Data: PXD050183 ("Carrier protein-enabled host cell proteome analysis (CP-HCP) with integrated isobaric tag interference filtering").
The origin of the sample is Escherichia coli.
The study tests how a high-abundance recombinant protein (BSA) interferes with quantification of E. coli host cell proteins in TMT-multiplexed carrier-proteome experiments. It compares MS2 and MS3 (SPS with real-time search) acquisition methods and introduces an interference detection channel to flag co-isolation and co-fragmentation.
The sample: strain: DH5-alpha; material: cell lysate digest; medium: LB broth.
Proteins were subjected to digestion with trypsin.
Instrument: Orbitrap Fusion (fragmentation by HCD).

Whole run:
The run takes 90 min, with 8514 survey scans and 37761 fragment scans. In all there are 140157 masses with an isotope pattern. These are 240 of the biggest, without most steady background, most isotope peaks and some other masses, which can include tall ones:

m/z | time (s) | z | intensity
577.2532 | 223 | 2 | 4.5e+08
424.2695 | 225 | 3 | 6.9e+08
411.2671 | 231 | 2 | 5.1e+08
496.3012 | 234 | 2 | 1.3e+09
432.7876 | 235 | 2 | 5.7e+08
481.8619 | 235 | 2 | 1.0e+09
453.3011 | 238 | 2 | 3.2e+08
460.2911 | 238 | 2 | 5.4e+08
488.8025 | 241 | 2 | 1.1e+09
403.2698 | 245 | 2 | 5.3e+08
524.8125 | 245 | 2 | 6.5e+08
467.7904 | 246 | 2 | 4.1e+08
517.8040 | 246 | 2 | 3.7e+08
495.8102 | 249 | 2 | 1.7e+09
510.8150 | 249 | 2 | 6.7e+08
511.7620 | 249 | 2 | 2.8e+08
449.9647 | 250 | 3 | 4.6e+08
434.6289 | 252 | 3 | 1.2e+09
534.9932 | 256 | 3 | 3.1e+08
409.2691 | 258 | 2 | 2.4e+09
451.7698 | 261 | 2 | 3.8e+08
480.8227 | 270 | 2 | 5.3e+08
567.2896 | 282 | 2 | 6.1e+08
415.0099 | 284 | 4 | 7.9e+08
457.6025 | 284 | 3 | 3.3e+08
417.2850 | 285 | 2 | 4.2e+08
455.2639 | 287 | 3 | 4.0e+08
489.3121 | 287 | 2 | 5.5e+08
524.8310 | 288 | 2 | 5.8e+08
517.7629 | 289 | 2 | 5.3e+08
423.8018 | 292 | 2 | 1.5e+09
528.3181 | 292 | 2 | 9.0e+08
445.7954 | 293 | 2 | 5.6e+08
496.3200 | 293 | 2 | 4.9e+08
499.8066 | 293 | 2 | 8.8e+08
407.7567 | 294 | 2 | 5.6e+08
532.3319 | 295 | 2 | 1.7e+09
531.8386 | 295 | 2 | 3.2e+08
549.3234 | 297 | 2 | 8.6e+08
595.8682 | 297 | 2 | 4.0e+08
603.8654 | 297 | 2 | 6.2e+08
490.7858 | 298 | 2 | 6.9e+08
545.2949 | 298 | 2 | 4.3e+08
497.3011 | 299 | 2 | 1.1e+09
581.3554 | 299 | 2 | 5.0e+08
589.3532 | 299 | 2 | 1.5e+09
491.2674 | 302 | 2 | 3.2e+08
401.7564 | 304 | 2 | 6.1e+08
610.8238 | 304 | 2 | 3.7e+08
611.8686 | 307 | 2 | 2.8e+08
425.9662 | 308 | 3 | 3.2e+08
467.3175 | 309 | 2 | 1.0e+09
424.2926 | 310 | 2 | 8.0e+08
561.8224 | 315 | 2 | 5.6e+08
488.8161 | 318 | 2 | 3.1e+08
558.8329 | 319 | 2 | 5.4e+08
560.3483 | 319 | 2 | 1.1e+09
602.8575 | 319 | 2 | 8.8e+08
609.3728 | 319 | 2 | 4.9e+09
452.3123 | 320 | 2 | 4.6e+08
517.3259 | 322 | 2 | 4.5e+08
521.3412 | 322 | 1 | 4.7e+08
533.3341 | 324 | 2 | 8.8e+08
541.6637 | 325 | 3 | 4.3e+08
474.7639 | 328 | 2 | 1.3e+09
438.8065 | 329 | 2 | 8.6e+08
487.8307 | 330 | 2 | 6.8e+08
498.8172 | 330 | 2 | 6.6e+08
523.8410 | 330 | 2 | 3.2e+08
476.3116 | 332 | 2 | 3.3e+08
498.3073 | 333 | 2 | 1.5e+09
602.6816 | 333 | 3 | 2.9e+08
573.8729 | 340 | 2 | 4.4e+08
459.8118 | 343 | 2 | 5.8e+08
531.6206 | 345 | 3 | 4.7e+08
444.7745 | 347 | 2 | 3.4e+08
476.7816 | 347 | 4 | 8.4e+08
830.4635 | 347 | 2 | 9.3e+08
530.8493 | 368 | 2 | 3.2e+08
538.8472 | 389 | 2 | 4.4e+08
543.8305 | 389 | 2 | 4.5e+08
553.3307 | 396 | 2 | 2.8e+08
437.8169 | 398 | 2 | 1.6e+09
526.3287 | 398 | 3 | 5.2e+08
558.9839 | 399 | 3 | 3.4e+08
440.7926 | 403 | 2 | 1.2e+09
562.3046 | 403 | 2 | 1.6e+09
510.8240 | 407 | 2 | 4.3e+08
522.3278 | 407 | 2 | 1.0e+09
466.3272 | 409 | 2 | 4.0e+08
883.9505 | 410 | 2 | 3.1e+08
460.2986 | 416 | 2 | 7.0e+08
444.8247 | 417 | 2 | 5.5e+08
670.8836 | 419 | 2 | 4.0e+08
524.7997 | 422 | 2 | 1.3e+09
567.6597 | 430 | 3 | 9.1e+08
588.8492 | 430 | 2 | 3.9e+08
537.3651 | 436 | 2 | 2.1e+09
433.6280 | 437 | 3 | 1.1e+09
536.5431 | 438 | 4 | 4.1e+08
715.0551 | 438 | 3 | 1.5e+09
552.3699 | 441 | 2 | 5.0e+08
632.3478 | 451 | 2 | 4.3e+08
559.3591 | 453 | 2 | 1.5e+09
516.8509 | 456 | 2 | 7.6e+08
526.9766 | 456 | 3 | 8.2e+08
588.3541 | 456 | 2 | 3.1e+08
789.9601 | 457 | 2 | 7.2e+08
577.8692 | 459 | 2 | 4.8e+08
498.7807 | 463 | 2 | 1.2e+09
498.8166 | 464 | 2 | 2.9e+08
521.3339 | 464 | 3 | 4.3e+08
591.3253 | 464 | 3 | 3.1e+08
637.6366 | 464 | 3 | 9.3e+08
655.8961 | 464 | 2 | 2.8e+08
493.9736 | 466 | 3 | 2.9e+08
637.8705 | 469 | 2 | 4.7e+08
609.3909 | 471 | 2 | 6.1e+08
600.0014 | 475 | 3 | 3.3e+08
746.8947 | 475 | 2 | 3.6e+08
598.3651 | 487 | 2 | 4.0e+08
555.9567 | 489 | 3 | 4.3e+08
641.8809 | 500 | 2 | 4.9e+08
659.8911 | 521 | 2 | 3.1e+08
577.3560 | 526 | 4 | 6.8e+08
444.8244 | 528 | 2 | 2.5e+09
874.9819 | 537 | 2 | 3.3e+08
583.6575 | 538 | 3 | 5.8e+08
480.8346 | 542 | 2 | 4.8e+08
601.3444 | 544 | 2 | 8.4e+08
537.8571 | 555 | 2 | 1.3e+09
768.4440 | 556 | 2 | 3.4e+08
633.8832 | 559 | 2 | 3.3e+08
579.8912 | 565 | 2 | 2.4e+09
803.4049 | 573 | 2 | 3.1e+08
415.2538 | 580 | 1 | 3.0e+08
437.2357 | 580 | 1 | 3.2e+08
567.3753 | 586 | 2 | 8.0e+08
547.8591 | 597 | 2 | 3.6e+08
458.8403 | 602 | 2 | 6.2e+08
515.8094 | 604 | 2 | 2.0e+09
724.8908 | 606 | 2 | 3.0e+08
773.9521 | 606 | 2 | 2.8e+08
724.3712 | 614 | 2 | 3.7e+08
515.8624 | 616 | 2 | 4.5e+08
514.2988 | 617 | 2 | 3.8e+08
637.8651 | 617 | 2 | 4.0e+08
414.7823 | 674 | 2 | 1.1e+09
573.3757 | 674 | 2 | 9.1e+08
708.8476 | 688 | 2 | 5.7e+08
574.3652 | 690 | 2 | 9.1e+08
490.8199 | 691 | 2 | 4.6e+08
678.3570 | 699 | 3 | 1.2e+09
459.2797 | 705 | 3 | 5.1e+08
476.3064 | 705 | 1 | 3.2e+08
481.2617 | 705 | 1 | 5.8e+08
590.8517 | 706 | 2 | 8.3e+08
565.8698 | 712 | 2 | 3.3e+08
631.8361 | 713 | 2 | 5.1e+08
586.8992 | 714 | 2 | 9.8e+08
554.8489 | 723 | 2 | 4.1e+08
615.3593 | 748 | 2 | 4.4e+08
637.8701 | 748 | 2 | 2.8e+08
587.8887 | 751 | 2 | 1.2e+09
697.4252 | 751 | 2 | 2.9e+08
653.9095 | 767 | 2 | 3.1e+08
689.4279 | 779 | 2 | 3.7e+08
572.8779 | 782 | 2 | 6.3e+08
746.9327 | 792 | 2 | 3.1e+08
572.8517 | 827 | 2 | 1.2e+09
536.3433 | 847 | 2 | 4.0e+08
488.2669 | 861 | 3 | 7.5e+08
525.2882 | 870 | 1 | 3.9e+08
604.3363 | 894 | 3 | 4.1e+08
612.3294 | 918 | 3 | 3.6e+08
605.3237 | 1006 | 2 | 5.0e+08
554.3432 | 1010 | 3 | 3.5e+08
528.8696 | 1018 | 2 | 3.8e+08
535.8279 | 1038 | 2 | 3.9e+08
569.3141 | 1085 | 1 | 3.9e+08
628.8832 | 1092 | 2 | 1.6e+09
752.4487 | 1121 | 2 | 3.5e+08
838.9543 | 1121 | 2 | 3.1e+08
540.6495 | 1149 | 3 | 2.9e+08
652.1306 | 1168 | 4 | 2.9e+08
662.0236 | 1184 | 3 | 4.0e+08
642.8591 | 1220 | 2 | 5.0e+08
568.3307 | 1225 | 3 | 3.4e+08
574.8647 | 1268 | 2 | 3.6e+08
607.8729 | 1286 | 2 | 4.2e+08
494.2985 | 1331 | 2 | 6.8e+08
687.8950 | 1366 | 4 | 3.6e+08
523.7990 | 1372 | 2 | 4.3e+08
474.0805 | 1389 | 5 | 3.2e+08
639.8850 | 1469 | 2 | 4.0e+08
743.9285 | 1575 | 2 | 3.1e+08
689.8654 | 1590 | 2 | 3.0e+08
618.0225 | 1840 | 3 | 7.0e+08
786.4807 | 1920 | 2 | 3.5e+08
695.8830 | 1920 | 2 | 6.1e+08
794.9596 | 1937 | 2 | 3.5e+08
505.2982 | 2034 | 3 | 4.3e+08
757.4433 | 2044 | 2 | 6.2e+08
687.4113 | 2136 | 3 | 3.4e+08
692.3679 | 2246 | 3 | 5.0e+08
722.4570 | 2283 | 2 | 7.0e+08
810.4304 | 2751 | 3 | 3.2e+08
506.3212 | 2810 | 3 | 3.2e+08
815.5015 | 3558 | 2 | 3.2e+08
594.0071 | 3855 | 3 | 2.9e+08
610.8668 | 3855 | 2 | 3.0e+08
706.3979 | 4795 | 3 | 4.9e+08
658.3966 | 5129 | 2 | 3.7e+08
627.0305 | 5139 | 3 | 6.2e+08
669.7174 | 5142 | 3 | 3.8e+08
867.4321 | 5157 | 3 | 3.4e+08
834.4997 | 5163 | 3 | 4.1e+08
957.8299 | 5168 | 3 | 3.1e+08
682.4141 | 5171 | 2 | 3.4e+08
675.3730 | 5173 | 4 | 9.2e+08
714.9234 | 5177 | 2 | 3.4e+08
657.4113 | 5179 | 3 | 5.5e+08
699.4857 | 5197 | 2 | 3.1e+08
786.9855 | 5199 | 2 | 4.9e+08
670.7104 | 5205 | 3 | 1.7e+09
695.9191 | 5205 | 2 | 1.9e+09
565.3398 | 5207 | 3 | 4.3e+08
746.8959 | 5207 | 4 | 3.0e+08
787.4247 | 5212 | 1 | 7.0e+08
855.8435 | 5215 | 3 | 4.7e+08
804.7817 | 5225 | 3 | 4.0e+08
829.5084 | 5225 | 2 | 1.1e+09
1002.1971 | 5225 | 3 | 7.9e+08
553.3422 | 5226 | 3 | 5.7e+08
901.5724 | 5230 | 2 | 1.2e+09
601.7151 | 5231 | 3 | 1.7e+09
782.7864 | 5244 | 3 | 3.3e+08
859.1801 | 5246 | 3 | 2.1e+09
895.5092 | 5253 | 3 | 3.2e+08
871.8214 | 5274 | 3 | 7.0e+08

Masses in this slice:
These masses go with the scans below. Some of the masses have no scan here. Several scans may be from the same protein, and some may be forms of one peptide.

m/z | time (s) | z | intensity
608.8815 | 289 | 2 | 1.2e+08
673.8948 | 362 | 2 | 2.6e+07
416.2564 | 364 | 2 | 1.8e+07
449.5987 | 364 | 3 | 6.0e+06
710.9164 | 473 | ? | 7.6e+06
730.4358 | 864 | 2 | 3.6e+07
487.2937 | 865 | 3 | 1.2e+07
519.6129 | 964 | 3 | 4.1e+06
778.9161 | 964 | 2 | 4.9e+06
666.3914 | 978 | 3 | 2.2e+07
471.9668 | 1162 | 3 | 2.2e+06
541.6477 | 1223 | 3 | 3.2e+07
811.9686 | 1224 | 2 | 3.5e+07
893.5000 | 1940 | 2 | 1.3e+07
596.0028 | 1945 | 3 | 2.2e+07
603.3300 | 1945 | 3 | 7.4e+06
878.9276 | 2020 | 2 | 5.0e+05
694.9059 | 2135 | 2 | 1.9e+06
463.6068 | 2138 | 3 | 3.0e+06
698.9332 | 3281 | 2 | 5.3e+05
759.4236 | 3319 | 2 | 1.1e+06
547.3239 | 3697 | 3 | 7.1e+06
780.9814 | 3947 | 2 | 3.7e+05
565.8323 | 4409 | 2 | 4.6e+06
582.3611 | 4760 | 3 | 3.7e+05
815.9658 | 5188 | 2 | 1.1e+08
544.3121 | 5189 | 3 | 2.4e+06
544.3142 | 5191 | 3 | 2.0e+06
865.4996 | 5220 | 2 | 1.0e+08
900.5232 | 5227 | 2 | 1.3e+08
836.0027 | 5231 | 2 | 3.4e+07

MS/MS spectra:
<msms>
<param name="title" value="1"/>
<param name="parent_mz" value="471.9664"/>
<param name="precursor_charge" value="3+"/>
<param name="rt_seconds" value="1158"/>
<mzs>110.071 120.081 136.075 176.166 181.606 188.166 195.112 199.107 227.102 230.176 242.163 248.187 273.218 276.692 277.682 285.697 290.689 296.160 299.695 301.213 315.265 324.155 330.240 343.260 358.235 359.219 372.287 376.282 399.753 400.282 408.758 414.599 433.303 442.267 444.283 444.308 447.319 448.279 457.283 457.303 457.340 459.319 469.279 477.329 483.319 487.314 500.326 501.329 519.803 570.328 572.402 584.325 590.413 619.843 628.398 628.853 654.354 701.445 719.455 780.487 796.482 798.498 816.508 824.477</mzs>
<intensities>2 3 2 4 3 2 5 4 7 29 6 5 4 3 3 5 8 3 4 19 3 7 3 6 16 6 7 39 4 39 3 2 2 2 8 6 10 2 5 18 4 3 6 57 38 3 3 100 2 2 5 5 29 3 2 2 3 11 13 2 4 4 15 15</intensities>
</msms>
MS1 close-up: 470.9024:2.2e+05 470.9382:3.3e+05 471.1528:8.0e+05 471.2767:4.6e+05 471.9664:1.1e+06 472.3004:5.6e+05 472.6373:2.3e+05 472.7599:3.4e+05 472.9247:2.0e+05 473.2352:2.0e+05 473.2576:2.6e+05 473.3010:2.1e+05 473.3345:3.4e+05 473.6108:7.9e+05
Ion assignments: 501.329 b3; 477.329 y2; 400.282 b2; 376.282 y1; 483.319 b3-H2O; 590.413 y3; 301.213 b1; 824.477 b6; 816.508 y5; 719.455 y4; 701.445 y4-H2O; 372.287 a2; 457.283 y6^2+; 572.402 y3-H2O; 796.482 a6; 273.218 a1; 798.498 y5-H2O; 399.753 y5-H2O^2+; 408.758 y5^2+; 459.319 y2-H2O; 448.279 y6-H2O^2+
Possible peptides: {"(tmt)-AVTPPELTK(tmt)": "99%"}
Protein: 2,3-bisphosphoglycerate-dependent phosphoglycerate mutase (gpmA, P62709)

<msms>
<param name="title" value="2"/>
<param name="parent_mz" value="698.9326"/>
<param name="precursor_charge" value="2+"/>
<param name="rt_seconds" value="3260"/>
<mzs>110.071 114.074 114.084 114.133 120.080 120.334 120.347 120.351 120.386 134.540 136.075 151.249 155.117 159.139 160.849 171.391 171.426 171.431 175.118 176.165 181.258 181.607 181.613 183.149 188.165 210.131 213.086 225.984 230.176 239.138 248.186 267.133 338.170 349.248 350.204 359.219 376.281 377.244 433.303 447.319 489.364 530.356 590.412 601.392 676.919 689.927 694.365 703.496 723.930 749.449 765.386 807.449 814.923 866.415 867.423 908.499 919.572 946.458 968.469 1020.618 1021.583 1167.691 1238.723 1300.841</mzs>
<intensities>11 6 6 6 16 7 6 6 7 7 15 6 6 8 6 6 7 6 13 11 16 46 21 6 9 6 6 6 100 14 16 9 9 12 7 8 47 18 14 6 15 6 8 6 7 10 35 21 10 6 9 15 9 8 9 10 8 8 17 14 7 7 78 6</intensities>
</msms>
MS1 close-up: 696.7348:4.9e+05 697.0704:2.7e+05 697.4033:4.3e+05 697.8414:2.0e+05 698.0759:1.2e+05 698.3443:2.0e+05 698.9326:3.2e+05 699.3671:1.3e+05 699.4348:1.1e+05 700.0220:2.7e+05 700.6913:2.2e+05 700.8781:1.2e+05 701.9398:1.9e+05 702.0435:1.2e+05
Ion assignments: 376.281 y1; 694.365 b4; 703.496 y4; 377.244 b1; 120.080 F immonium; 807.449 b5; 489.364 y2; 1020.618 y7; 349.248 a1; 689.927 precursor-H2O^2+; 908.499 b6; 919.572 y6; 590.412 y3; 1021.583 b7
Possible peptides: {"(tmt)-FTTDLTLK(tmt)": "99%"}
Protein: Protein AsmA (asmA, P28249)

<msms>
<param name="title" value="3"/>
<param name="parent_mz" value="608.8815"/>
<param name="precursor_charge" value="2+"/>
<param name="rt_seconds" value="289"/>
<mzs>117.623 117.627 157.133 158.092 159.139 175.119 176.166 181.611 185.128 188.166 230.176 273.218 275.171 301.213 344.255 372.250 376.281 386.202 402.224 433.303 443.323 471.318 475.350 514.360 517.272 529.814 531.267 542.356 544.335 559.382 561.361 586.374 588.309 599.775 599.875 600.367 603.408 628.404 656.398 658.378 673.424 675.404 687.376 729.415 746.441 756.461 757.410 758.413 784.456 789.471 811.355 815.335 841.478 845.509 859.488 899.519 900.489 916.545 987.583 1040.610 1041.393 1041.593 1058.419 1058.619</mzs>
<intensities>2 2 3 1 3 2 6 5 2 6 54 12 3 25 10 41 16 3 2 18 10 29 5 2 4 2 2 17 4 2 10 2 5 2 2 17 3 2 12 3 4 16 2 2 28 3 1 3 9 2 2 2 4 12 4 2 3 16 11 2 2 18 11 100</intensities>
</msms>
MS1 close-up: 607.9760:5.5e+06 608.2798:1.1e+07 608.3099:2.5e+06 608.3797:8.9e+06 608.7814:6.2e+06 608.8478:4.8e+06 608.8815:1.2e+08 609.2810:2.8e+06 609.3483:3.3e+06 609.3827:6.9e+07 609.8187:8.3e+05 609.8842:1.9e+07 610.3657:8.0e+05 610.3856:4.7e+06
Ion assignments: 372.250 b2; 471.318 b3; 746.441 y5; 301.213 b1; 433.303 y2; 600.367 precursor-NH3^2+; 542.356 b4; 675.404 y4; 376.281 y1; 916.545 y7; 273.218 a1; 845.509 y6; 656.398 b5; 344.255 a2; 443.323 a3; 561.361 y3; 784.456 b6; 544.335 y3-NH3; 841.478 b7; 756.461 a6; 658.378 y4-NH3; 729.415 y5-NH3; 628.404 a5; 899.519 y7-NH3; 599.875 precursor-H2O^2+; 514.360 a4
Possible peptides: {"(tmt)-AAVANQGK(tmt)": "99%"}
Protein: 2,3-bisphosphoglycerate-dependent phosphoglycerate mutase (gpmA, P62709)

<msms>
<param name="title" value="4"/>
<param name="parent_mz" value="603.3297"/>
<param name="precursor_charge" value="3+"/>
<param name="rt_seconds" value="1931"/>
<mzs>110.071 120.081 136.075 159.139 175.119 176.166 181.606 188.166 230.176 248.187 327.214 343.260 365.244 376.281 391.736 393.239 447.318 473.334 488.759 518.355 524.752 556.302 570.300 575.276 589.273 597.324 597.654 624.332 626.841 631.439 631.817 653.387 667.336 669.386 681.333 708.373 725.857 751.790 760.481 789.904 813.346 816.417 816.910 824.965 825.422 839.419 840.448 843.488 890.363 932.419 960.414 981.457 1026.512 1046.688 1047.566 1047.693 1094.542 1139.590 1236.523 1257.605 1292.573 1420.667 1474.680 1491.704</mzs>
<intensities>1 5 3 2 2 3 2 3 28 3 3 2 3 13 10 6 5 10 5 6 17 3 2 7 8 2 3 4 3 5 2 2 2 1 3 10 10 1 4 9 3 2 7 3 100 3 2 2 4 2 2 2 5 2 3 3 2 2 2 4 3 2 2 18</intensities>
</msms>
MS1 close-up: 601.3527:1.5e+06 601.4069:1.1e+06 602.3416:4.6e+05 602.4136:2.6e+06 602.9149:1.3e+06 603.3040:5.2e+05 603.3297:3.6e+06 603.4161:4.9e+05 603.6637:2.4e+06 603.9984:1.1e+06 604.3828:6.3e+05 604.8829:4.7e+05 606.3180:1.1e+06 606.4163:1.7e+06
Ion assignments: 376.281 y1; 708.373 y11^2+; 393.239 b1; 518.355 y3; 631.439 y4; 447.318 y2; 760.481 y5; 365.244 a1; 556.302 b2; 626.841 y10^2+; 597.654 precursor-NH3^3+; 136.075 Y immonium; 1139.590 y9; 597.324 precursor-H2O^3+; 570.300 y9^2+; 840.448 b5; 669.386 b3
Possible peptides: {"(tmt)-YYLGNADEIAAK(tmt), carrying a sodium ion in place of a proton (+21.982 Da) at an undetermined site": "90%"}
Protein: 2,3-bisphosphoglycerate-dependent phosphoglycerate mutase (gpmA, P62709)

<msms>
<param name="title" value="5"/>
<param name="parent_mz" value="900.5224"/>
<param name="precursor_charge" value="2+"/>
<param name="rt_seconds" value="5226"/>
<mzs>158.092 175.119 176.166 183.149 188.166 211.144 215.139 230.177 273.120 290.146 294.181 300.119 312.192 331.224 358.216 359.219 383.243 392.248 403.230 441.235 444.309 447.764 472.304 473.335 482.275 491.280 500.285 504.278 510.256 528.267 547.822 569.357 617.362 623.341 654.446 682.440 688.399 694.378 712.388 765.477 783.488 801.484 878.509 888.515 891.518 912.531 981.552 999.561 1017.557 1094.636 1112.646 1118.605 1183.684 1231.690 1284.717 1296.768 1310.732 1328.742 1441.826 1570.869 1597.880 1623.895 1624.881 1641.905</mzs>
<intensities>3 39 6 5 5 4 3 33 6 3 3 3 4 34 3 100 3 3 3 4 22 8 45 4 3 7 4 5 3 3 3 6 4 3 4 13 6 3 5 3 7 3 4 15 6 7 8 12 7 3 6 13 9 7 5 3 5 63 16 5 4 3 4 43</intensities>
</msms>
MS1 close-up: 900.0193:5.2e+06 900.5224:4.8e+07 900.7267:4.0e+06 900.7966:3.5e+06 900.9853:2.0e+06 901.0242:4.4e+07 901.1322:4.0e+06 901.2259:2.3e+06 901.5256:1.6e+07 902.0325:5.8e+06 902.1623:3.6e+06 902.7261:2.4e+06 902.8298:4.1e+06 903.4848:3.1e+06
Ion assignments: 1328.742 y12; 175.119 y1; 1441.826 y13; 888.515 y8; 682.440 b4; 1118.605 y10; 999.561 b7; 1183.684 b9; 981.552 b7-H2O; 912.531 b6; 1231.690 y11; 1017.557 y9; 783.488 b5; 891.518 precursor-H2O^2+; 273.120 y2-NH3; 1112.646 b8; 688.399 y6; 183.149 int LP-CO; 504.278 y4; 1310.732 y12-H2O; 441.235 int PLTE; 211.144 int LP; 617.362 y5; 312.192 int PLT; 801.484 y7; 528.267 int PLTES; 158.092 y1-NH3; 294.181 int PLT-H2O; 290.146 y2; 403.230 y3; 1094.636 b8-H2O; 215.139 int LT; 765.477 b5-H2O; 1296.768 b10
Possible peptides: {"(tmt)-ELPLTESLALTIDR": "99%"}
Protein: 2,3-bisphosphoglycerate-dependent phosphoglycerate mutase (gpmA, P62709)

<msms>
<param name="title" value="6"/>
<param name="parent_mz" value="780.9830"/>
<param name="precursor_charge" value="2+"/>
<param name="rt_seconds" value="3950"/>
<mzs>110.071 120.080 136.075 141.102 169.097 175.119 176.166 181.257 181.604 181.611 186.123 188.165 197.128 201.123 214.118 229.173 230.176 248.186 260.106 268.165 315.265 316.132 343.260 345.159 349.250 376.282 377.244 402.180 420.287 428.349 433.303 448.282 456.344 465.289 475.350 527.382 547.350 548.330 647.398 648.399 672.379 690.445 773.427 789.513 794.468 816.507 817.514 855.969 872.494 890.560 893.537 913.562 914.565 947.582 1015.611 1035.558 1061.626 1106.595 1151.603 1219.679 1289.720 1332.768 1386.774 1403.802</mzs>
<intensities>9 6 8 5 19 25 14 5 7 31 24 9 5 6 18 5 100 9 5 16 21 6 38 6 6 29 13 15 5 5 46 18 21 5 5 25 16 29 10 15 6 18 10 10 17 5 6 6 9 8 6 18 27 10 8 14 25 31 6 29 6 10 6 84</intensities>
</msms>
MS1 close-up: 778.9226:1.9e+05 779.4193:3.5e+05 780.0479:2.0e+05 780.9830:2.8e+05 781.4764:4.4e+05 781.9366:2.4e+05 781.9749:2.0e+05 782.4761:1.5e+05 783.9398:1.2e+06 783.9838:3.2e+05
Against scan 1, the neutral mass is about 147.07 Da heavier. Recurring here: that scan's y1 and y5. Shifted by that mass: scan 1's b1 to 448.282 (b2 here), b2 to 547.350 (b3 here), b3 to 648.399 (b4 here).
Ion assignments: 376.282 y1; 548.330 y8-H2O^2+; 913.562 y6; 448.282 b2; 547.350 b3; 648.399 b4; 377.244 b1; 349.250 a1; 120.080 F immonium; 816.507 y5; 420.287 a2
Possible peptides: {"(tmt)-FAVTPPELTK(tmt)": "99%"}
Protein: 2,3-bisphosphoglycerate-dependent phosphoglycerate mutase (gpmA, P62709)

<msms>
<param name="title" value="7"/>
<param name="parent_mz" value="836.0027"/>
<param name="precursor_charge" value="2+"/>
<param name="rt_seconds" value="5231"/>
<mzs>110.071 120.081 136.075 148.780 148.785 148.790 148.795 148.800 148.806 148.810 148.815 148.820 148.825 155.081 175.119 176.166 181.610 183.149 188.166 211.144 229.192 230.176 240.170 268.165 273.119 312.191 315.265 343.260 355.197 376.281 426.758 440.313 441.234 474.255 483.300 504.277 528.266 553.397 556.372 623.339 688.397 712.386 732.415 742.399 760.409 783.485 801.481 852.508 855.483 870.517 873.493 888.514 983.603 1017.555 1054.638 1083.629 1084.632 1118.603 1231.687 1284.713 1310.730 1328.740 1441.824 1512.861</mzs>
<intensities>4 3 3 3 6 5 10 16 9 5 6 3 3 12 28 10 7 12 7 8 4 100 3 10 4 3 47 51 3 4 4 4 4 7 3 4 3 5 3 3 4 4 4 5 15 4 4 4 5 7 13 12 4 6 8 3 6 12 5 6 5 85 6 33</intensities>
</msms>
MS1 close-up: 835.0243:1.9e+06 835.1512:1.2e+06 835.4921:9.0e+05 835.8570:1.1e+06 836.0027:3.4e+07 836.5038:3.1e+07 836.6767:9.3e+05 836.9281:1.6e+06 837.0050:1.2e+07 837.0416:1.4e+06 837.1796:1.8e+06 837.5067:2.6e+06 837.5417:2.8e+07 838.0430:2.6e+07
Compared with scan 5, this peptide measures about 129.04 Da lighter. Recurring here: that scan's y4, y6, y7, y8, y9, y10, y11 and y12. Moved by the same mass: that scan's b6 to 783.485 (b5 here), b7 to 870.517 (b6 here), b8 to 983.603 (b7 here), b9 to 1054.638 (b8 here).
Ion assignments: 1328.740 y12; 175.119 y1; 1118.603 y10; 888.514 y8; 183.149 int PL-CO; 211.144 int PL; 1054.638 b8; 870.517 b6; 1017.555 y9; 1231.687 y11; 1310.730 y12-H2O; 801.481 y7; 983.603 b7; 441.234 int PLTE; 783.485 b5; 852.508 b6-H2O; 273.119 y2-NH3; 504.277 y4; 688.397 y6; 312.191 int PLT; 528.266 int PLTES
Possible peptides: {"(tmt)-LPLTESLALTIDR": "99%"}
Protein: 2,3-bisphosphoglycerate-dependent phosphoglycerate mutase (gpmA, P62709)

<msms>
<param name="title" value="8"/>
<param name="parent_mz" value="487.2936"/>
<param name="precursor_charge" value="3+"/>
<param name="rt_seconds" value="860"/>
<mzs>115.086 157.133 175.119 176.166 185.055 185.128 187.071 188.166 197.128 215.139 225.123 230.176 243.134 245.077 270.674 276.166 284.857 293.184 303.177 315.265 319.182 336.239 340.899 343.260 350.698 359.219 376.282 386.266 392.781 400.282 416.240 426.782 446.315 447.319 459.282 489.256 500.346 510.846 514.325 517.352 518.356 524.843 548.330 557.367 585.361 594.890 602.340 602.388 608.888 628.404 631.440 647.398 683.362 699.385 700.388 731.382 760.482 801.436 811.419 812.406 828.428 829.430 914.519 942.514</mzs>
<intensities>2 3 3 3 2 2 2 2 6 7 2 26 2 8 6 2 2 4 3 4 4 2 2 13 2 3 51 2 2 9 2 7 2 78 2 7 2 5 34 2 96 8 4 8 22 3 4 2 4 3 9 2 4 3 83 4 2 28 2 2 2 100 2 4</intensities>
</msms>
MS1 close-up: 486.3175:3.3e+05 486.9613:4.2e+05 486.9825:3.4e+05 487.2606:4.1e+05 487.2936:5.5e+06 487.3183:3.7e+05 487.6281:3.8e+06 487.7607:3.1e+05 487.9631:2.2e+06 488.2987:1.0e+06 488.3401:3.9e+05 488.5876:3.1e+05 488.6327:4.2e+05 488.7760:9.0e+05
Against scan 4, the neutral mass is about 348.11 Da lighter. Shared peaks include scan 4's y1, y2, y3, y4 and y5.
Ion assignments: 829.430 b6; 518.356 y3; 700.388 b5; 447.319 y2; 376.282 y1; 514.325 b3; 801.436 a6; 585.361 b4; 343.260 b1; 631.440 y4; 400.282 b2; 557.367 a4; 315.265 a1; 942.514 b7; 683.362 b5-NH3; 812.406 b6-NH3; 914.519 a7; 760.482 y5; 500.346 y3-H2O; 811.419 b6-H2O
Possible peptides: {"(tmt)-LGNADEIAAK(tmt)": "99%"}
Protein: 2,3-bisphosphoglycerate-dependent phosphoglycerate mutase (gpmA, P62709)

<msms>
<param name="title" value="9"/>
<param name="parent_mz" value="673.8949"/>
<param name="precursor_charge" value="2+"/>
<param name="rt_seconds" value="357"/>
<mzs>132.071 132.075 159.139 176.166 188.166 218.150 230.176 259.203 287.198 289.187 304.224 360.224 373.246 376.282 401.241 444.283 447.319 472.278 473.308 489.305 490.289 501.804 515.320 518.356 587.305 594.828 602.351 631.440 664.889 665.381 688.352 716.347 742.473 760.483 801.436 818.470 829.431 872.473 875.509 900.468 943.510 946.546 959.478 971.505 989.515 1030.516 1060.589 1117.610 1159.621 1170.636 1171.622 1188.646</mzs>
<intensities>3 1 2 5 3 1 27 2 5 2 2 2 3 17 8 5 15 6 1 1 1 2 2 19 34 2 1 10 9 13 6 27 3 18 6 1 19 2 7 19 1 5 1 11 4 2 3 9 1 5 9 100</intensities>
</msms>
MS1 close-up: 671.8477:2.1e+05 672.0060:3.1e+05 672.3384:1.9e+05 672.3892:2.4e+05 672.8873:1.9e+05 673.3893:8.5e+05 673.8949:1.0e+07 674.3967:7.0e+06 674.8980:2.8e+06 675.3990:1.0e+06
Compared with scan 8, this peptide measures about 113.08 Da lighter. Recurring here: scan 8's y1, y2, y3, y4 and y5. Shifted by that mass: that scan's b2 to 287.198 (b1 here), b3 to 401.241 (b2 here), b4 to 472.278 (b3 here), b5 to 587.305 (b4 here), b6 to 716.347 (b5 here).
Ion assignments: 587.305 b4; 716.347 b5; 900.468 b7; 518.356 y3; 829.431 b6; 760.483 y5; 376.282 y1; 447.319 y2; 665.381 precursor-NH3^2+; 971.505 b8; 631.440 y4; 664.889 precursor-H2O^2+; 401.241 b2; 875.509 y6; 688.352 a5; 472.278 b3; 801.436 a6; 287.198 b1; 444.283 a3; 946.546 y7; 1060.589 y8; 373.246 a2; 742.473 y5-H2O; 872.473 a7; 259.203 a1; 943.510 a8
Possible peptides: {"(tmt)-GNADEIAAK(tmt)": "99%"}
Protein: 2,3-bisphosphoglycerate-dependent phosphoglycerate mutase (gpmA, P62709)

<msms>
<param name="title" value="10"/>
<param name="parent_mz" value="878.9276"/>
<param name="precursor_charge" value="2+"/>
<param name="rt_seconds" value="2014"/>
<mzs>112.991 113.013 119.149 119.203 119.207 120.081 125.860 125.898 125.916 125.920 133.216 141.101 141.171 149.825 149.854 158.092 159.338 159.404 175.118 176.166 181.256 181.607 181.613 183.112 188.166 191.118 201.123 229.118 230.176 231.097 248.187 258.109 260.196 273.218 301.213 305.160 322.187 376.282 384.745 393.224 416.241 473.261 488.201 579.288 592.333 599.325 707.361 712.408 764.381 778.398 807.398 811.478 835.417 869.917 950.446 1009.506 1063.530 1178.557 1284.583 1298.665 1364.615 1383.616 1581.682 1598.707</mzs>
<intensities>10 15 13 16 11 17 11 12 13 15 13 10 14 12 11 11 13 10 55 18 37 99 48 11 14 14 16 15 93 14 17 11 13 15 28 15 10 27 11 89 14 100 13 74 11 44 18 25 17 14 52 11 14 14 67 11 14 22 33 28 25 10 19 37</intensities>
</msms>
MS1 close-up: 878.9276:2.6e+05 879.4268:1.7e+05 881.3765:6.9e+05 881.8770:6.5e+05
Ion assignments: 473.261 b3; 393.224 y3; 579.288 y5; 950.446 b8; 175.118 y1; 807.398 y7; 1284.583 y12; 301.213 b1; 1364.615 b12; 1178.557 b10; 707.361 b5; 120.081 F immonium; 764.381 b6; 201.123 int DI-CO; 229.118 int DI; 305.160 y2-NH3; 869.917 precursor-H2O^2+; 1063.530 b9; 835.417 b7; 158.092 y1-NH3; 258.109 int ADA; 322.187 y2
Possible peptides: {"(tmt)-AGDFSGADIDADAFR": "99%"}
Protein: Protein AsmA (asmA, P28249)

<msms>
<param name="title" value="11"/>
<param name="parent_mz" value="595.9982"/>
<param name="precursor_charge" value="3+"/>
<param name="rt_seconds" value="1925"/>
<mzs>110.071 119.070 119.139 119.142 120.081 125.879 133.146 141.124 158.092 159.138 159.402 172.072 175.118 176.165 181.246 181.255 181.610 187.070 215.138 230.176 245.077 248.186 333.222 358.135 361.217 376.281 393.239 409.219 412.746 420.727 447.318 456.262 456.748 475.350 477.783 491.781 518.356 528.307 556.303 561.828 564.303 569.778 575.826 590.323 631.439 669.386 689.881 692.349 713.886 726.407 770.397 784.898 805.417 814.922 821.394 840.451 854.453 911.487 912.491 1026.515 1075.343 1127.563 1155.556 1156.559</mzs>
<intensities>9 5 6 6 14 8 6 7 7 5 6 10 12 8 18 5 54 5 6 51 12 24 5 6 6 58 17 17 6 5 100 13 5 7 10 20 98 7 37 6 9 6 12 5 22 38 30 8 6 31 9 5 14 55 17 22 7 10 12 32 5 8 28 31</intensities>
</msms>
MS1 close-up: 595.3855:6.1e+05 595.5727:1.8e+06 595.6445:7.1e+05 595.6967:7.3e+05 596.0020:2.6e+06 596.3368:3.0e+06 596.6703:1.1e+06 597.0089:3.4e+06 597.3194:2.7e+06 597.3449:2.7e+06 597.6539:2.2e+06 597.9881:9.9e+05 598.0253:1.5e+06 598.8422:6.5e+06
Compared with scan 4, the neutral mass is about 21.99 Da lighter. Shared peaks include scan 4's b1, b2, b3, b5, y1, y2, y3 and y4.
Ion assignments: 447.318 y2; 518.356 y3; 376.281 y1; 669.386 b3; 556.303 b2; 1026.515 b7; 1156.559 b8 iso1; 726.407 b4; 1155.556 b8; 631.439 y4; 840.451 b5; 393.239 b1; 245.077 int DE; 172.072 int GN; 911.487 b6; 1127.563 a8; 528.307 a2; 590.323 precursor-NH3^3+
Possible peptides: {"(tmt)-YYLGNADEIAAK(tmt)": "99%"}
Protein: 2,3-bisphosphoglycerate-dependent phosphoglycerate mutase (gpmA, P62709)

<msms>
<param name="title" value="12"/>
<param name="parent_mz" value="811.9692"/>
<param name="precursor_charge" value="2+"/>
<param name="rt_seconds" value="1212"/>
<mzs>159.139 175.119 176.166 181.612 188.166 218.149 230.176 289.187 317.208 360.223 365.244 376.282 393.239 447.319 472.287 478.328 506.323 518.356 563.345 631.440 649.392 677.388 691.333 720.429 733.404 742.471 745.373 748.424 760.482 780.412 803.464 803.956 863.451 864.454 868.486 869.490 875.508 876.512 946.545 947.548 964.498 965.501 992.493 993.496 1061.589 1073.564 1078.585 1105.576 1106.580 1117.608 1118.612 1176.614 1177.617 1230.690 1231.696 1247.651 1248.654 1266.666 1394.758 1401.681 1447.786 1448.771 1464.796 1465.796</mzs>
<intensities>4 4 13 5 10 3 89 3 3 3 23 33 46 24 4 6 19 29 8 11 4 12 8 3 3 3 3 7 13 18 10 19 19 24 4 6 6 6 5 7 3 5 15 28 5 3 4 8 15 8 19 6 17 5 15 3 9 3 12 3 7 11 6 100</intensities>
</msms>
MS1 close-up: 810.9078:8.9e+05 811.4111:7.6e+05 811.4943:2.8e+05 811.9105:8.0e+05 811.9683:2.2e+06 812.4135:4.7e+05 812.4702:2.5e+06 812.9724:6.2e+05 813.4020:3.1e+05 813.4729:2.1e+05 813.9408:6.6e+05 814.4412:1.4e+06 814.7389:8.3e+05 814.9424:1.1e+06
Relative to scan 11, the neutral mass is about 163.05 Da lighter. Recurring here: scan 11's b1, y1, y2, y3 and y4. Moved by the same mass: scan 11's b4 to 563.345 (b3 here), b5 to 677.388 (b4 here), b6 to 748.424 (b5 here), b7 to 863.451 (b6 here), b8 to 992.493 (b7 here).
Ion assignments: 393.239 b1; 376.282 y1; 518.356 y3; 447.319 y2; 365.244 a1; 506.323 b2; 863.451 b6; 992.493 b7; 760.482 y5; 677.388 b4; 631.440 y4; 803.464 precursor-NH3^2+; 1105.576 b8; 1117.608 y9; 563.345 b3; 748.424 b5; 478.328 a2; 876.512 y6 iso1; 875.508 y6; 1176.614 b9; 946.545 y7; 1230.690 y10; 649.392 a4; 964.498 a7; 742.471 y5-H2O; 720.429 a5; 1247.651 b10
Possible peptides: {"(tmt)-YLGNADEIAAK(tmt)": "99%"}
Protein: 2,3-bisphosphoglycerate-dependent phosphoglycerate mutase (gpmA, P62709)

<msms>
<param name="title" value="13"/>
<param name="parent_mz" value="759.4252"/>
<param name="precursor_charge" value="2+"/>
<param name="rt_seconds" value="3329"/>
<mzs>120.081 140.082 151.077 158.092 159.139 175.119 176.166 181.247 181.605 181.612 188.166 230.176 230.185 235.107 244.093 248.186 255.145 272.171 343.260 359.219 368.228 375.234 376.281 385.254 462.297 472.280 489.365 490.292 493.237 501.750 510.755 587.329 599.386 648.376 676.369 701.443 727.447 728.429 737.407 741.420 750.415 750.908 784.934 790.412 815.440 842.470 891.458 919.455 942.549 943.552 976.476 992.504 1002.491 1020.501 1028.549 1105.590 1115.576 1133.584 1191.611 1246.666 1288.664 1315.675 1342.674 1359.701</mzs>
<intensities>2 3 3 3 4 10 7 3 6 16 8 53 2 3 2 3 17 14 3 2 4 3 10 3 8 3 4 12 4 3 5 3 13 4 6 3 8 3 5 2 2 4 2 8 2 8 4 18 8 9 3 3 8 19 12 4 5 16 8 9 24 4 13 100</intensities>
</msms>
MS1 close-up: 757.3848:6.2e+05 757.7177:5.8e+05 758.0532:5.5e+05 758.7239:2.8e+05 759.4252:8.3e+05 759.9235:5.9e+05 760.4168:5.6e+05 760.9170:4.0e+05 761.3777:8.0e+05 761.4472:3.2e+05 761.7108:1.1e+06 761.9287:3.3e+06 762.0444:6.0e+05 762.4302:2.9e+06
Ion assignments: 1020.501 b6; 919.455 b5; 255.145 y2-NH3; 1133.584 b7; 272.171 y2; 599.386 y5; 1028.549 y8; 490.292 b2; 175.119 y1; 1246.666 b8; 462.297 a2; 1191.611 y9; 790.412 b4; 1002.491 b6-H2O; 842.470 y7; 676.369 b3; 1115.576 b7-H2O; 648.376 a3; 368.228 y3-NH3; 1105.590 a7; 750.908 precursor-NH3^2+; 891.458 a5; 385.254 y3; 728.429 y6; 992.504 a6; 472.280 b2-H2O; 158.092 y1-NH3; 750.415 precursor-H2O^2+
Possible peptides: {"(tmt)-PYWNETILPR": "99%"}
Protein: 2,3-bisphosphoglycerate-dependent phosphoglycerate mutase (gpmA, P62709)

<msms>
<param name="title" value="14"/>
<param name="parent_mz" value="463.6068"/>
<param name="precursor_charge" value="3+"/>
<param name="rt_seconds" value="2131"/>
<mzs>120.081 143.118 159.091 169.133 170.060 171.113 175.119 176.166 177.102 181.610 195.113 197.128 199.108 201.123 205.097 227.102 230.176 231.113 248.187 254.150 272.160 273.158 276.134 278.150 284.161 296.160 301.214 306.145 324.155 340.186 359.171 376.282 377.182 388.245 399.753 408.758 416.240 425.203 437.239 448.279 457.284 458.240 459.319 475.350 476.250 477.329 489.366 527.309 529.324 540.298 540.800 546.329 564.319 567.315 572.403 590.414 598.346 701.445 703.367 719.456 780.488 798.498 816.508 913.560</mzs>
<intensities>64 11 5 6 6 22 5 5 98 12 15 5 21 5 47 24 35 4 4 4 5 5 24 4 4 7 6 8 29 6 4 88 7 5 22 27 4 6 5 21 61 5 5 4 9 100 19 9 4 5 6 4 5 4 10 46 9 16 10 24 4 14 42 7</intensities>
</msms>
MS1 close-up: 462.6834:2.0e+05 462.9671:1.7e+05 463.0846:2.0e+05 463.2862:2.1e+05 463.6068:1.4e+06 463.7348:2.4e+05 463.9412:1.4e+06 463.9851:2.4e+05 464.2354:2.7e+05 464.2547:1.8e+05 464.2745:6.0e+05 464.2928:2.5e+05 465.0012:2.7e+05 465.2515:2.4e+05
Relative to scan 1, this peptide measures about 25.08 Da lighter. Shared peaks include scan 1's y1, y2, y3, y4, y5, y5^2+ and y6^2+. Shifted by that mass: that scan's b1 to 276.134 (b3 here), b3 to 476.250 (b5 here).
Ion assignments: 477.329 y2; 177.102 a2; 376.282 y1; 120.081 F immonium; 457.284 y6^2+; 205.097 b2; 590.414 y3; 816.508 y5; 324.155 int PPE; 408.758 y5^2+; 227.102 int PE; 719.456 y4; 276.134 b3; 399.753 y5-H2O^2+; 171.113 int AV; 448.279 y6-H2O^2+; 199.108 int TP; 701.445 y4-H2O; 195.113 int PP; 798.498 y5-H2O; 143.118 int AV-CO; 572.403 y3-H2O; 476.250 b5; 306.145 int PPE-H2O; 913.560 y6; 296.160 int TPP; 340.186 int PEL; 425.203 int TPPE; 201.123 int VT; 272.160 int AVT; 437.239 int PPEL; 459.319 y2-H2O; 458.240 b5-H2O; 278.150 int TPP-H2O; 254.150 int AVT-H2O
Possible peptides: {"GFAVTPPELTK(tmt)": "98%"}
Protein: 2,3-bisphosphoglycerate-dependent phosphoglycerate mutase (gpmA, P62709)

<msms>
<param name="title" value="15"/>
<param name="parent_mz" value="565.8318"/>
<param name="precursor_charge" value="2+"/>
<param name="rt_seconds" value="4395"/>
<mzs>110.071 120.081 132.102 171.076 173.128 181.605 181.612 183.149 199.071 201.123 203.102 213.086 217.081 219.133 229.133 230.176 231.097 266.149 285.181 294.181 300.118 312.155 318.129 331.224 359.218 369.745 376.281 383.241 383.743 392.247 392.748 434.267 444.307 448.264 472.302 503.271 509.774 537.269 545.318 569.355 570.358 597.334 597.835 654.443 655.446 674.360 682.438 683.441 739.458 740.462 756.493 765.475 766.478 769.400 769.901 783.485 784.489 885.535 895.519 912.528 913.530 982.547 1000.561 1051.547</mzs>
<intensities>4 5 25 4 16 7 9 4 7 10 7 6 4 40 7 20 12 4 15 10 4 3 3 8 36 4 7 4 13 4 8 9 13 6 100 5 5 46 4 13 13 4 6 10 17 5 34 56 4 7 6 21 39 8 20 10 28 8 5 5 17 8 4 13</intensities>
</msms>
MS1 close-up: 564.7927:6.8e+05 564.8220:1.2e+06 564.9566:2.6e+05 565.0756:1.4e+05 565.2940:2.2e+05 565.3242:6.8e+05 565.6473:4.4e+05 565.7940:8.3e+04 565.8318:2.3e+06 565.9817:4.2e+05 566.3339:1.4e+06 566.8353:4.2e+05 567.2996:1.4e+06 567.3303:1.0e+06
Compared with scan 5, this peptide measures about 669.38 Da lighter. Recurring here: scan 5's b4, b5 and b6. Shifted by that mass: scan 5's y7 to 132.102 (y1 here), y8 to 219.133 (y2 here).
Ion assignments: 472.302 b2; 219.133 y2; 359.218 b1; 682.438 b4; 132.102 y1; 765.475 b5-H2O; 569.355 b3; 444.307 a2; 783.485 b5; 201.123 y2-H2O; 654.443 a4; 331.224 a1; 912.528 b6; 300.118 int TES-H2O; 318.129 int TES
Possible peptides: {"(tmt)-ELPLTESL": "99%"}
Protein: 2,3-bisphosphoglycerate-dependent phosphoglycerate mutase (gpmA, P62709)

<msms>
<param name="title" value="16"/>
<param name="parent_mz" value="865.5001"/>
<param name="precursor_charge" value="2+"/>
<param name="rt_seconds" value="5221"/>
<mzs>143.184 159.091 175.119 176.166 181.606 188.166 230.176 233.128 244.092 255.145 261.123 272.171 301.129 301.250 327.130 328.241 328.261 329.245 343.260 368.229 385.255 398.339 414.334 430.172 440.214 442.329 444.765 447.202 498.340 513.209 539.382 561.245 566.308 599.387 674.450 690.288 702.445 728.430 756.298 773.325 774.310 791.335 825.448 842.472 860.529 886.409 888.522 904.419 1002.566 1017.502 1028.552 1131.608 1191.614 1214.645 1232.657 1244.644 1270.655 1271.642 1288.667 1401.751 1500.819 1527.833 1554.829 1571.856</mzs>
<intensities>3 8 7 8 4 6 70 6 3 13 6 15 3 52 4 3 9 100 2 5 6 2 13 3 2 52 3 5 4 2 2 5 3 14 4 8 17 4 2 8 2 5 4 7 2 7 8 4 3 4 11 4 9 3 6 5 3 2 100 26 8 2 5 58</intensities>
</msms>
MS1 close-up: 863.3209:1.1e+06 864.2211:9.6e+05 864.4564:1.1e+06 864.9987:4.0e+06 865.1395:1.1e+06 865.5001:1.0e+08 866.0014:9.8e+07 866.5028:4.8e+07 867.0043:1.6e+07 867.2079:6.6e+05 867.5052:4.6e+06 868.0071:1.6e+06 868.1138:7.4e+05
Compared with scan 13, the neutral mass is about 212.15 Da heavier. Recurring here: scan 13's y1, y2, y3, y5, y6, y7, y8 and y9. Shifted by that mass: scan 13's b2 to 702.445 (b4 here), b3 to 888.522 (b5 here), b4 to 1002.566 (b6 here), b5 to 1131.608 (b7 here), b6 to 1232.657 (b8 here).
Ion assignments: 1288.667 y10; 1401.751 y11; 702.445 b4; 272.171 y2; 599.387 y5; 255.145 y2-NH3; 1028.552 y8; 1191.614 y9; 690.288 int PYWNE; 159.091 W immonium; 888.522 b5; 842.472 y7; 175.119 y1; 261.123 int PY; 1232.657 b8; 233.128 int PY-CO; 385.255 y3; 561.245 int PYWN; 368.229 y3-NH3; 791.335 int PYWNET; 447.202 int PYW; 498.340 y4; 728.430 y6; 1131.608 b7; 825.448 y7-NH3; 1270.655 y10-H2O; 244.092 int NE; 301.129 int WN; 1002.566 b6; 1214.645 b8-H2O; 430.172 int WNE; 1271.642 y10-NH3
Possible peptides: {"(tmt)-VIPYWNETILPR": "99%"}
Protein: 2,3-bisphosphoglycerate-dependent phosphoglycerate mutase (gpmA, P62709)

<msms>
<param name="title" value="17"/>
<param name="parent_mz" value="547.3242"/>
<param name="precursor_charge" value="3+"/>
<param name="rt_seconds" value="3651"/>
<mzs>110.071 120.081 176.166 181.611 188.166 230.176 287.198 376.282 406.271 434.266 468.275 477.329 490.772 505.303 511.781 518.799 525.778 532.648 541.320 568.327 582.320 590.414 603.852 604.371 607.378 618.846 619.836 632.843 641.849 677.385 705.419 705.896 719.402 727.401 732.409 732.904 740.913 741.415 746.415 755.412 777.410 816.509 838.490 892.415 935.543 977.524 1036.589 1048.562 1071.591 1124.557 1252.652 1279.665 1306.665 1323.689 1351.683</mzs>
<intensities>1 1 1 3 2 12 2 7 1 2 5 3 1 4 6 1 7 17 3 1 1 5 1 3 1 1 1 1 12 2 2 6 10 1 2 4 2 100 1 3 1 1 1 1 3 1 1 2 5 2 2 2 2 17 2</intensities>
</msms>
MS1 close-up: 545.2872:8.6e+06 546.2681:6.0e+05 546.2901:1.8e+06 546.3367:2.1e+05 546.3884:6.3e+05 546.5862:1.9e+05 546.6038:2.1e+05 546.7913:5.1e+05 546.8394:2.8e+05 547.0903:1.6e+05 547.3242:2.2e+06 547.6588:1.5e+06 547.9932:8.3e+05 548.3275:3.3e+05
Against scan 14, the neutral mass is about 251.15 Da heavier. Recurring here: that scan's y1, y2 and y3.
Ion assignments: 376.282 y1; 468.275 y6^2+; 590.414 y3; 505.303 b3; 541.320 precursor-H2O^3+; 935.543 y6; 477.329 y2; 604.371 b4; 677.385 y10^2+; 434.266 b2; 287.198 y3-NH3^2+; 705.419 b5; 838.490 y5; 603.852 y9^2+; 406.271 a2; 1036.589 y7; 120.081 F immonium; 568.327 y8^2+; 518.799 y7^2+
Possible peptides: {"(tmt)-GFAVTPPELTK(tmt) and a sodium ion in place of a proton (+21.982 Da), position not fixed by the fragments": "90%"}
Protein: 2,3-bisphosphoglycerate-dependent phosphoglycerate mutase (gpmA, P62709)

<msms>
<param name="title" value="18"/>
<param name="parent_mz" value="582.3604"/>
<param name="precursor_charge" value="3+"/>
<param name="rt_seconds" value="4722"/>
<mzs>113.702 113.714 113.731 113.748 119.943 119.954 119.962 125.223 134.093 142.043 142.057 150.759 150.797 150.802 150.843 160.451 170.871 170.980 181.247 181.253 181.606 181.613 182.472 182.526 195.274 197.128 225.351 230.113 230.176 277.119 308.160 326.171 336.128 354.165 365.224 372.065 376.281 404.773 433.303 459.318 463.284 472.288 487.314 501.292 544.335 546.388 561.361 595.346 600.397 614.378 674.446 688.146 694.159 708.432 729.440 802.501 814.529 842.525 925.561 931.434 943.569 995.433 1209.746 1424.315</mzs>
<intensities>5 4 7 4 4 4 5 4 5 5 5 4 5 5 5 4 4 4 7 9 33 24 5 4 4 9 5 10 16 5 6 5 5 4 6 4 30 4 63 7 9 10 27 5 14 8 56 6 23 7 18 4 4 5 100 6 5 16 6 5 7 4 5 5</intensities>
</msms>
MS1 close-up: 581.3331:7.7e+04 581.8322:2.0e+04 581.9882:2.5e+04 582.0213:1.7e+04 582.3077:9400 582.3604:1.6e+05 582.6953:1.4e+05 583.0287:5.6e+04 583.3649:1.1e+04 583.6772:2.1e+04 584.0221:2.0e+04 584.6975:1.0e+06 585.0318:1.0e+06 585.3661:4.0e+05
Ion assignments: 729.440 b5; 433.303 y2; 561.361 y3; 376.281 y1; 487.314 b3; 600.397 b4; 674.446 y4; 842.525 b6; 544.335 y3-NH3; 230.113 int TQ; 459.318 a3; 943.569 b7; 925.561 b7-H2O; 802.501 y5; 814.529 a6
Possible peptides: {"(tmt)-SGLLEITQLQGK(tmt)": "99%"}
Protein: Protein AsmA (asmA, P28249)

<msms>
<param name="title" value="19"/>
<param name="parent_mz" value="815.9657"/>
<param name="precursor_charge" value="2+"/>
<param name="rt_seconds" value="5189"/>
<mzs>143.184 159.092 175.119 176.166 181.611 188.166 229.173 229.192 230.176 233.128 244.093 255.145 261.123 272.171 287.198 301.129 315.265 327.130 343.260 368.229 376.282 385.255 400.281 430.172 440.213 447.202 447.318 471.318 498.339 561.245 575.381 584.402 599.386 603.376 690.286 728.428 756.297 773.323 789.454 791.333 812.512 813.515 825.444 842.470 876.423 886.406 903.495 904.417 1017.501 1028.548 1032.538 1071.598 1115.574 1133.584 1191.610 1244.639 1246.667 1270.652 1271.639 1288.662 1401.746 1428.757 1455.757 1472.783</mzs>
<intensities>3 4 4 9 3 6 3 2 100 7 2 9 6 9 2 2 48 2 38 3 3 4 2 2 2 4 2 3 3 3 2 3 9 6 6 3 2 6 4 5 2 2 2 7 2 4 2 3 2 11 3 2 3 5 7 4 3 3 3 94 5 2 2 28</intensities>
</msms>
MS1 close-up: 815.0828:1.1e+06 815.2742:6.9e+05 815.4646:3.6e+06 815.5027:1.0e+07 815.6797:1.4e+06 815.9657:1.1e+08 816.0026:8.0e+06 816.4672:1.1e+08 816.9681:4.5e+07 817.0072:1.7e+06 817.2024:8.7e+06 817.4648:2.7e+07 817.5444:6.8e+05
Compared with scan 16, this peptide measures about 99.07 Da lighter. The peaks in common include that scan's y3, y4, y5, y6, y7, y8, y9 and y10. Shifted by that mass: that scan's b4 to 603.376 (b3 here), b5 to 789.454 (b4 here), b6 to 903.495 (b5 here), b7 to 1032.538 (b6 here), b8 to 1133.584 (b7 here).
Ion assignments: 1288.662 y10; 315.265 a1; 343.260 b1; 1028.548 y8; 255.145 y2-NH3; 272.171 y2; 599.386 y5; 233.128 int PY-CO; 1191.610 y9; 842.470 y7; 603.376 b3; 690.286 int PYWNE; 261.123 int PY; 1133.584 b7; 791.333 int PYWNET; 159.092 W immonium; 175.119 y1; 385.255 y3; 447.202 int PYW; 789.454 b4; 1032.538 b6; 561.245 int PYWN; 1270.652 y10-H2O; 728.428 y6; 498.339 y4; 1115.574 b7-H2O; 1271.639 y10-NH3; 1246.667 b8; 368.229 y3-NH3; 903.495 b5; 301.129 int WN; 244.093 int NE; 430.172 int WNE; 825.444 y7-NH3; 575.381 a3
Possible peptides: {"(tmt)-IPYWNETILPR": "99%"}
Protein: 2,3-bisphosphoglycerate-dependent phosphoglycerate mutase (gpmA, P62709)

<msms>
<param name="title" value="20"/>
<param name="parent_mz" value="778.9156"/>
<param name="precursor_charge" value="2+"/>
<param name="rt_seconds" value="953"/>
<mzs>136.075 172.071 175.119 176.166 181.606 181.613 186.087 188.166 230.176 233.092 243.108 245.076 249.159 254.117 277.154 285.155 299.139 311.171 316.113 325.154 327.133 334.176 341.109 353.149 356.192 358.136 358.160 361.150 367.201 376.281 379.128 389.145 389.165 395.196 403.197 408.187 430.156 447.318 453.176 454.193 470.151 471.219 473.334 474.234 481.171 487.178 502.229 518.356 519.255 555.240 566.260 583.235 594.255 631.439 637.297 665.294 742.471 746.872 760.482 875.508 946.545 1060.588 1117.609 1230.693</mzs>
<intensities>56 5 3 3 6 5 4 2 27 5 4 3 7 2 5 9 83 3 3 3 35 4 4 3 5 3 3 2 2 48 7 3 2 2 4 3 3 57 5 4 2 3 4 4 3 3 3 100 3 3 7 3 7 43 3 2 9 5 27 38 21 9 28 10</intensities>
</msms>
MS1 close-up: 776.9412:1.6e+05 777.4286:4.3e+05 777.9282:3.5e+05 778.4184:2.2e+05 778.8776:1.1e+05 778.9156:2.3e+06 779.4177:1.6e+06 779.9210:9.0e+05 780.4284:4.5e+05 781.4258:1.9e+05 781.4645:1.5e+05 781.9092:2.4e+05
Relative to scan 11, the neutral mass is about 229.16 Da lighter. Shared peaks include scan 11's y1, y2, y3 and y4.
Ion assignments: 518.356 y3; 299.139 a2; 447.318 y2; 136.075 Y immonium; 376.281 y1; 631.439 y4; 875.508 y6; 327.133 b2; 1117.609 y9; 760.482 y5; 946.545 y7; 1230.693 y10; 1060.588 y8; 285.155 int LGN; 742.471 y5-H2O; 249.159 int YL-CO; 594.255 b5-NH3; 356.192 int LGNA; 277.154 int YL; 172.071 int GN; 243.108 int GNA; 334.176 int YLG; 186.087 int NA; 316.113 int ADE; 245.076 int DE; 358.136 int GNAD; 358.160 int DEI; 430.156 int NADE; 665.294 b6-NH3
Possible peptides: {"YYLGNADEIAAK(tmt)": "99%"}
Protein: 2,3-bisphosphoglycerate-dependent phosphoglycerate mutase (gpmA, P62709)

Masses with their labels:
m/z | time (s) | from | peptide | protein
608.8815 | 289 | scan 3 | (tmt)-AAVANQGK(tmt) | gpmA
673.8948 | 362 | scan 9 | (tmt)-GNADEIAAK(tmt) | gpmA
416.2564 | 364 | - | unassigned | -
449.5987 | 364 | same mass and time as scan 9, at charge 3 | (tmt)-GNADEIAAK(tmt) | gpmA
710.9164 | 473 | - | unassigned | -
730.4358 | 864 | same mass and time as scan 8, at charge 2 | (tmt)-LGNADEIAAK(tmt) | gpmA
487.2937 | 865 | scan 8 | (tmt)-LGNADEIAAK(tmt) | gpmA
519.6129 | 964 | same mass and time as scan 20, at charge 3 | YYLGNADEIAAK(tmt) | gpmA
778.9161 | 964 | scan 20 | YYLGNADEIAAK(tmt) | gpmA
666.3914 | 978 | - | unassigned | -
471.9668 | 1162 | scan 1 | (tmt)-AVTPPELTK(tmt) | gpmA
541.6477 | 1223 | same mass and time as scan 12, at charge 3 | (tmt)-YLGNADEIAAK(tmt) | gpmA
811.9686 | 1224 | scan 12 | (tmt)-YLGNADEIAAK(tmt) | gpmA
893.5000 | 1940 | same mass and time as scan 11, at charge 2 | (tmt)-YYLGNADEIAAK(tmt) | gpmA
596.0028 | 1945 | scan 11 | (tmt)-YYLGNADEIAAK(tmt) | gpmA
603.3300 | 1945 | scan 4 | (tmt)-YYLGNADEIAAK(tmt) with a sodium ion in place of a proton (+21.982 Da); the site is not settled | gpmA
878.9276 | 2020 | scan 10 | (tmt)-AGDFSGADIDADAFR | asmA
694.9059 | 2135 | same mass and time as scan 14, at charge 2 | GFAVTPPELTK(tmt) | gpmA
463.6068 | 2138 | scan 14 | GFAVTPPELTK(tmt) | gpmA
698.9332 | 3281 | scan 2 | (tmt)-FTTDLTLK(tmt) | asmA
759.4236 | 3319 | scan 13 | (tmt)-PYWNETILPR | gpmA
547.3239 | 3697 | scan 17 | (tmt)-GFAVTPPELTK(tmt) + a sodium ion in place of a proton (+21.982 Da) (site open) | gpmA
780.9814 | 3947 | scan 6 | (tmt)-FAVTPPELTK(tmt) | gpmA
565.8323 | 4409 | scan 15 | (tmt)-ELPLTESL | gpmA
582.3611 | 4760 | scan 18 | (tmt)-SGLLEITQLQGK(tmt) | asmA
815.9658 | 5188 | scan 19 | (tmt)-IPYWNETILPR | gpmA
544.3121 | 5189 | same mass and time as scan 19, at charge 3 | (tmt)-IPYWNETILPR | gpmA
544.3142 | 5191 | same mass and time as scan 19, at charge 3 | (tmt)-IPYWNETILPR | gpmA
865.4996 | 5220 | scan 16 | (tmt)-VIPYWNETILPR | gpmA
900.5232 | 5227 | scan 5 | (tmt)-ELPLTESLALTIDR | gpmA
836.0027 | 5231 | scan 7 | (tmt)-LPLTESLALTIDR | gpmA

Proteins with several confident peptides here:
- Scans 1, 3, 4, 5, 6, 7, 8, 9, 11, 12, 13, 14, 15, 16, 17, 19 and 20: 14 peptides of 2,3-bisphosphoglycerate-dependent phosphoglycerate mutase (gpmA, P62709). These scans cover residues 118-128, 147-172, 228-239 and 241-248 of its 250 residues.
- Scans 2, 10 and 18: 3 peptides of Protein AsmA (asmA, P28249). These scans cover residues 368-379, 431-445 and 496-503 of its 617 residues.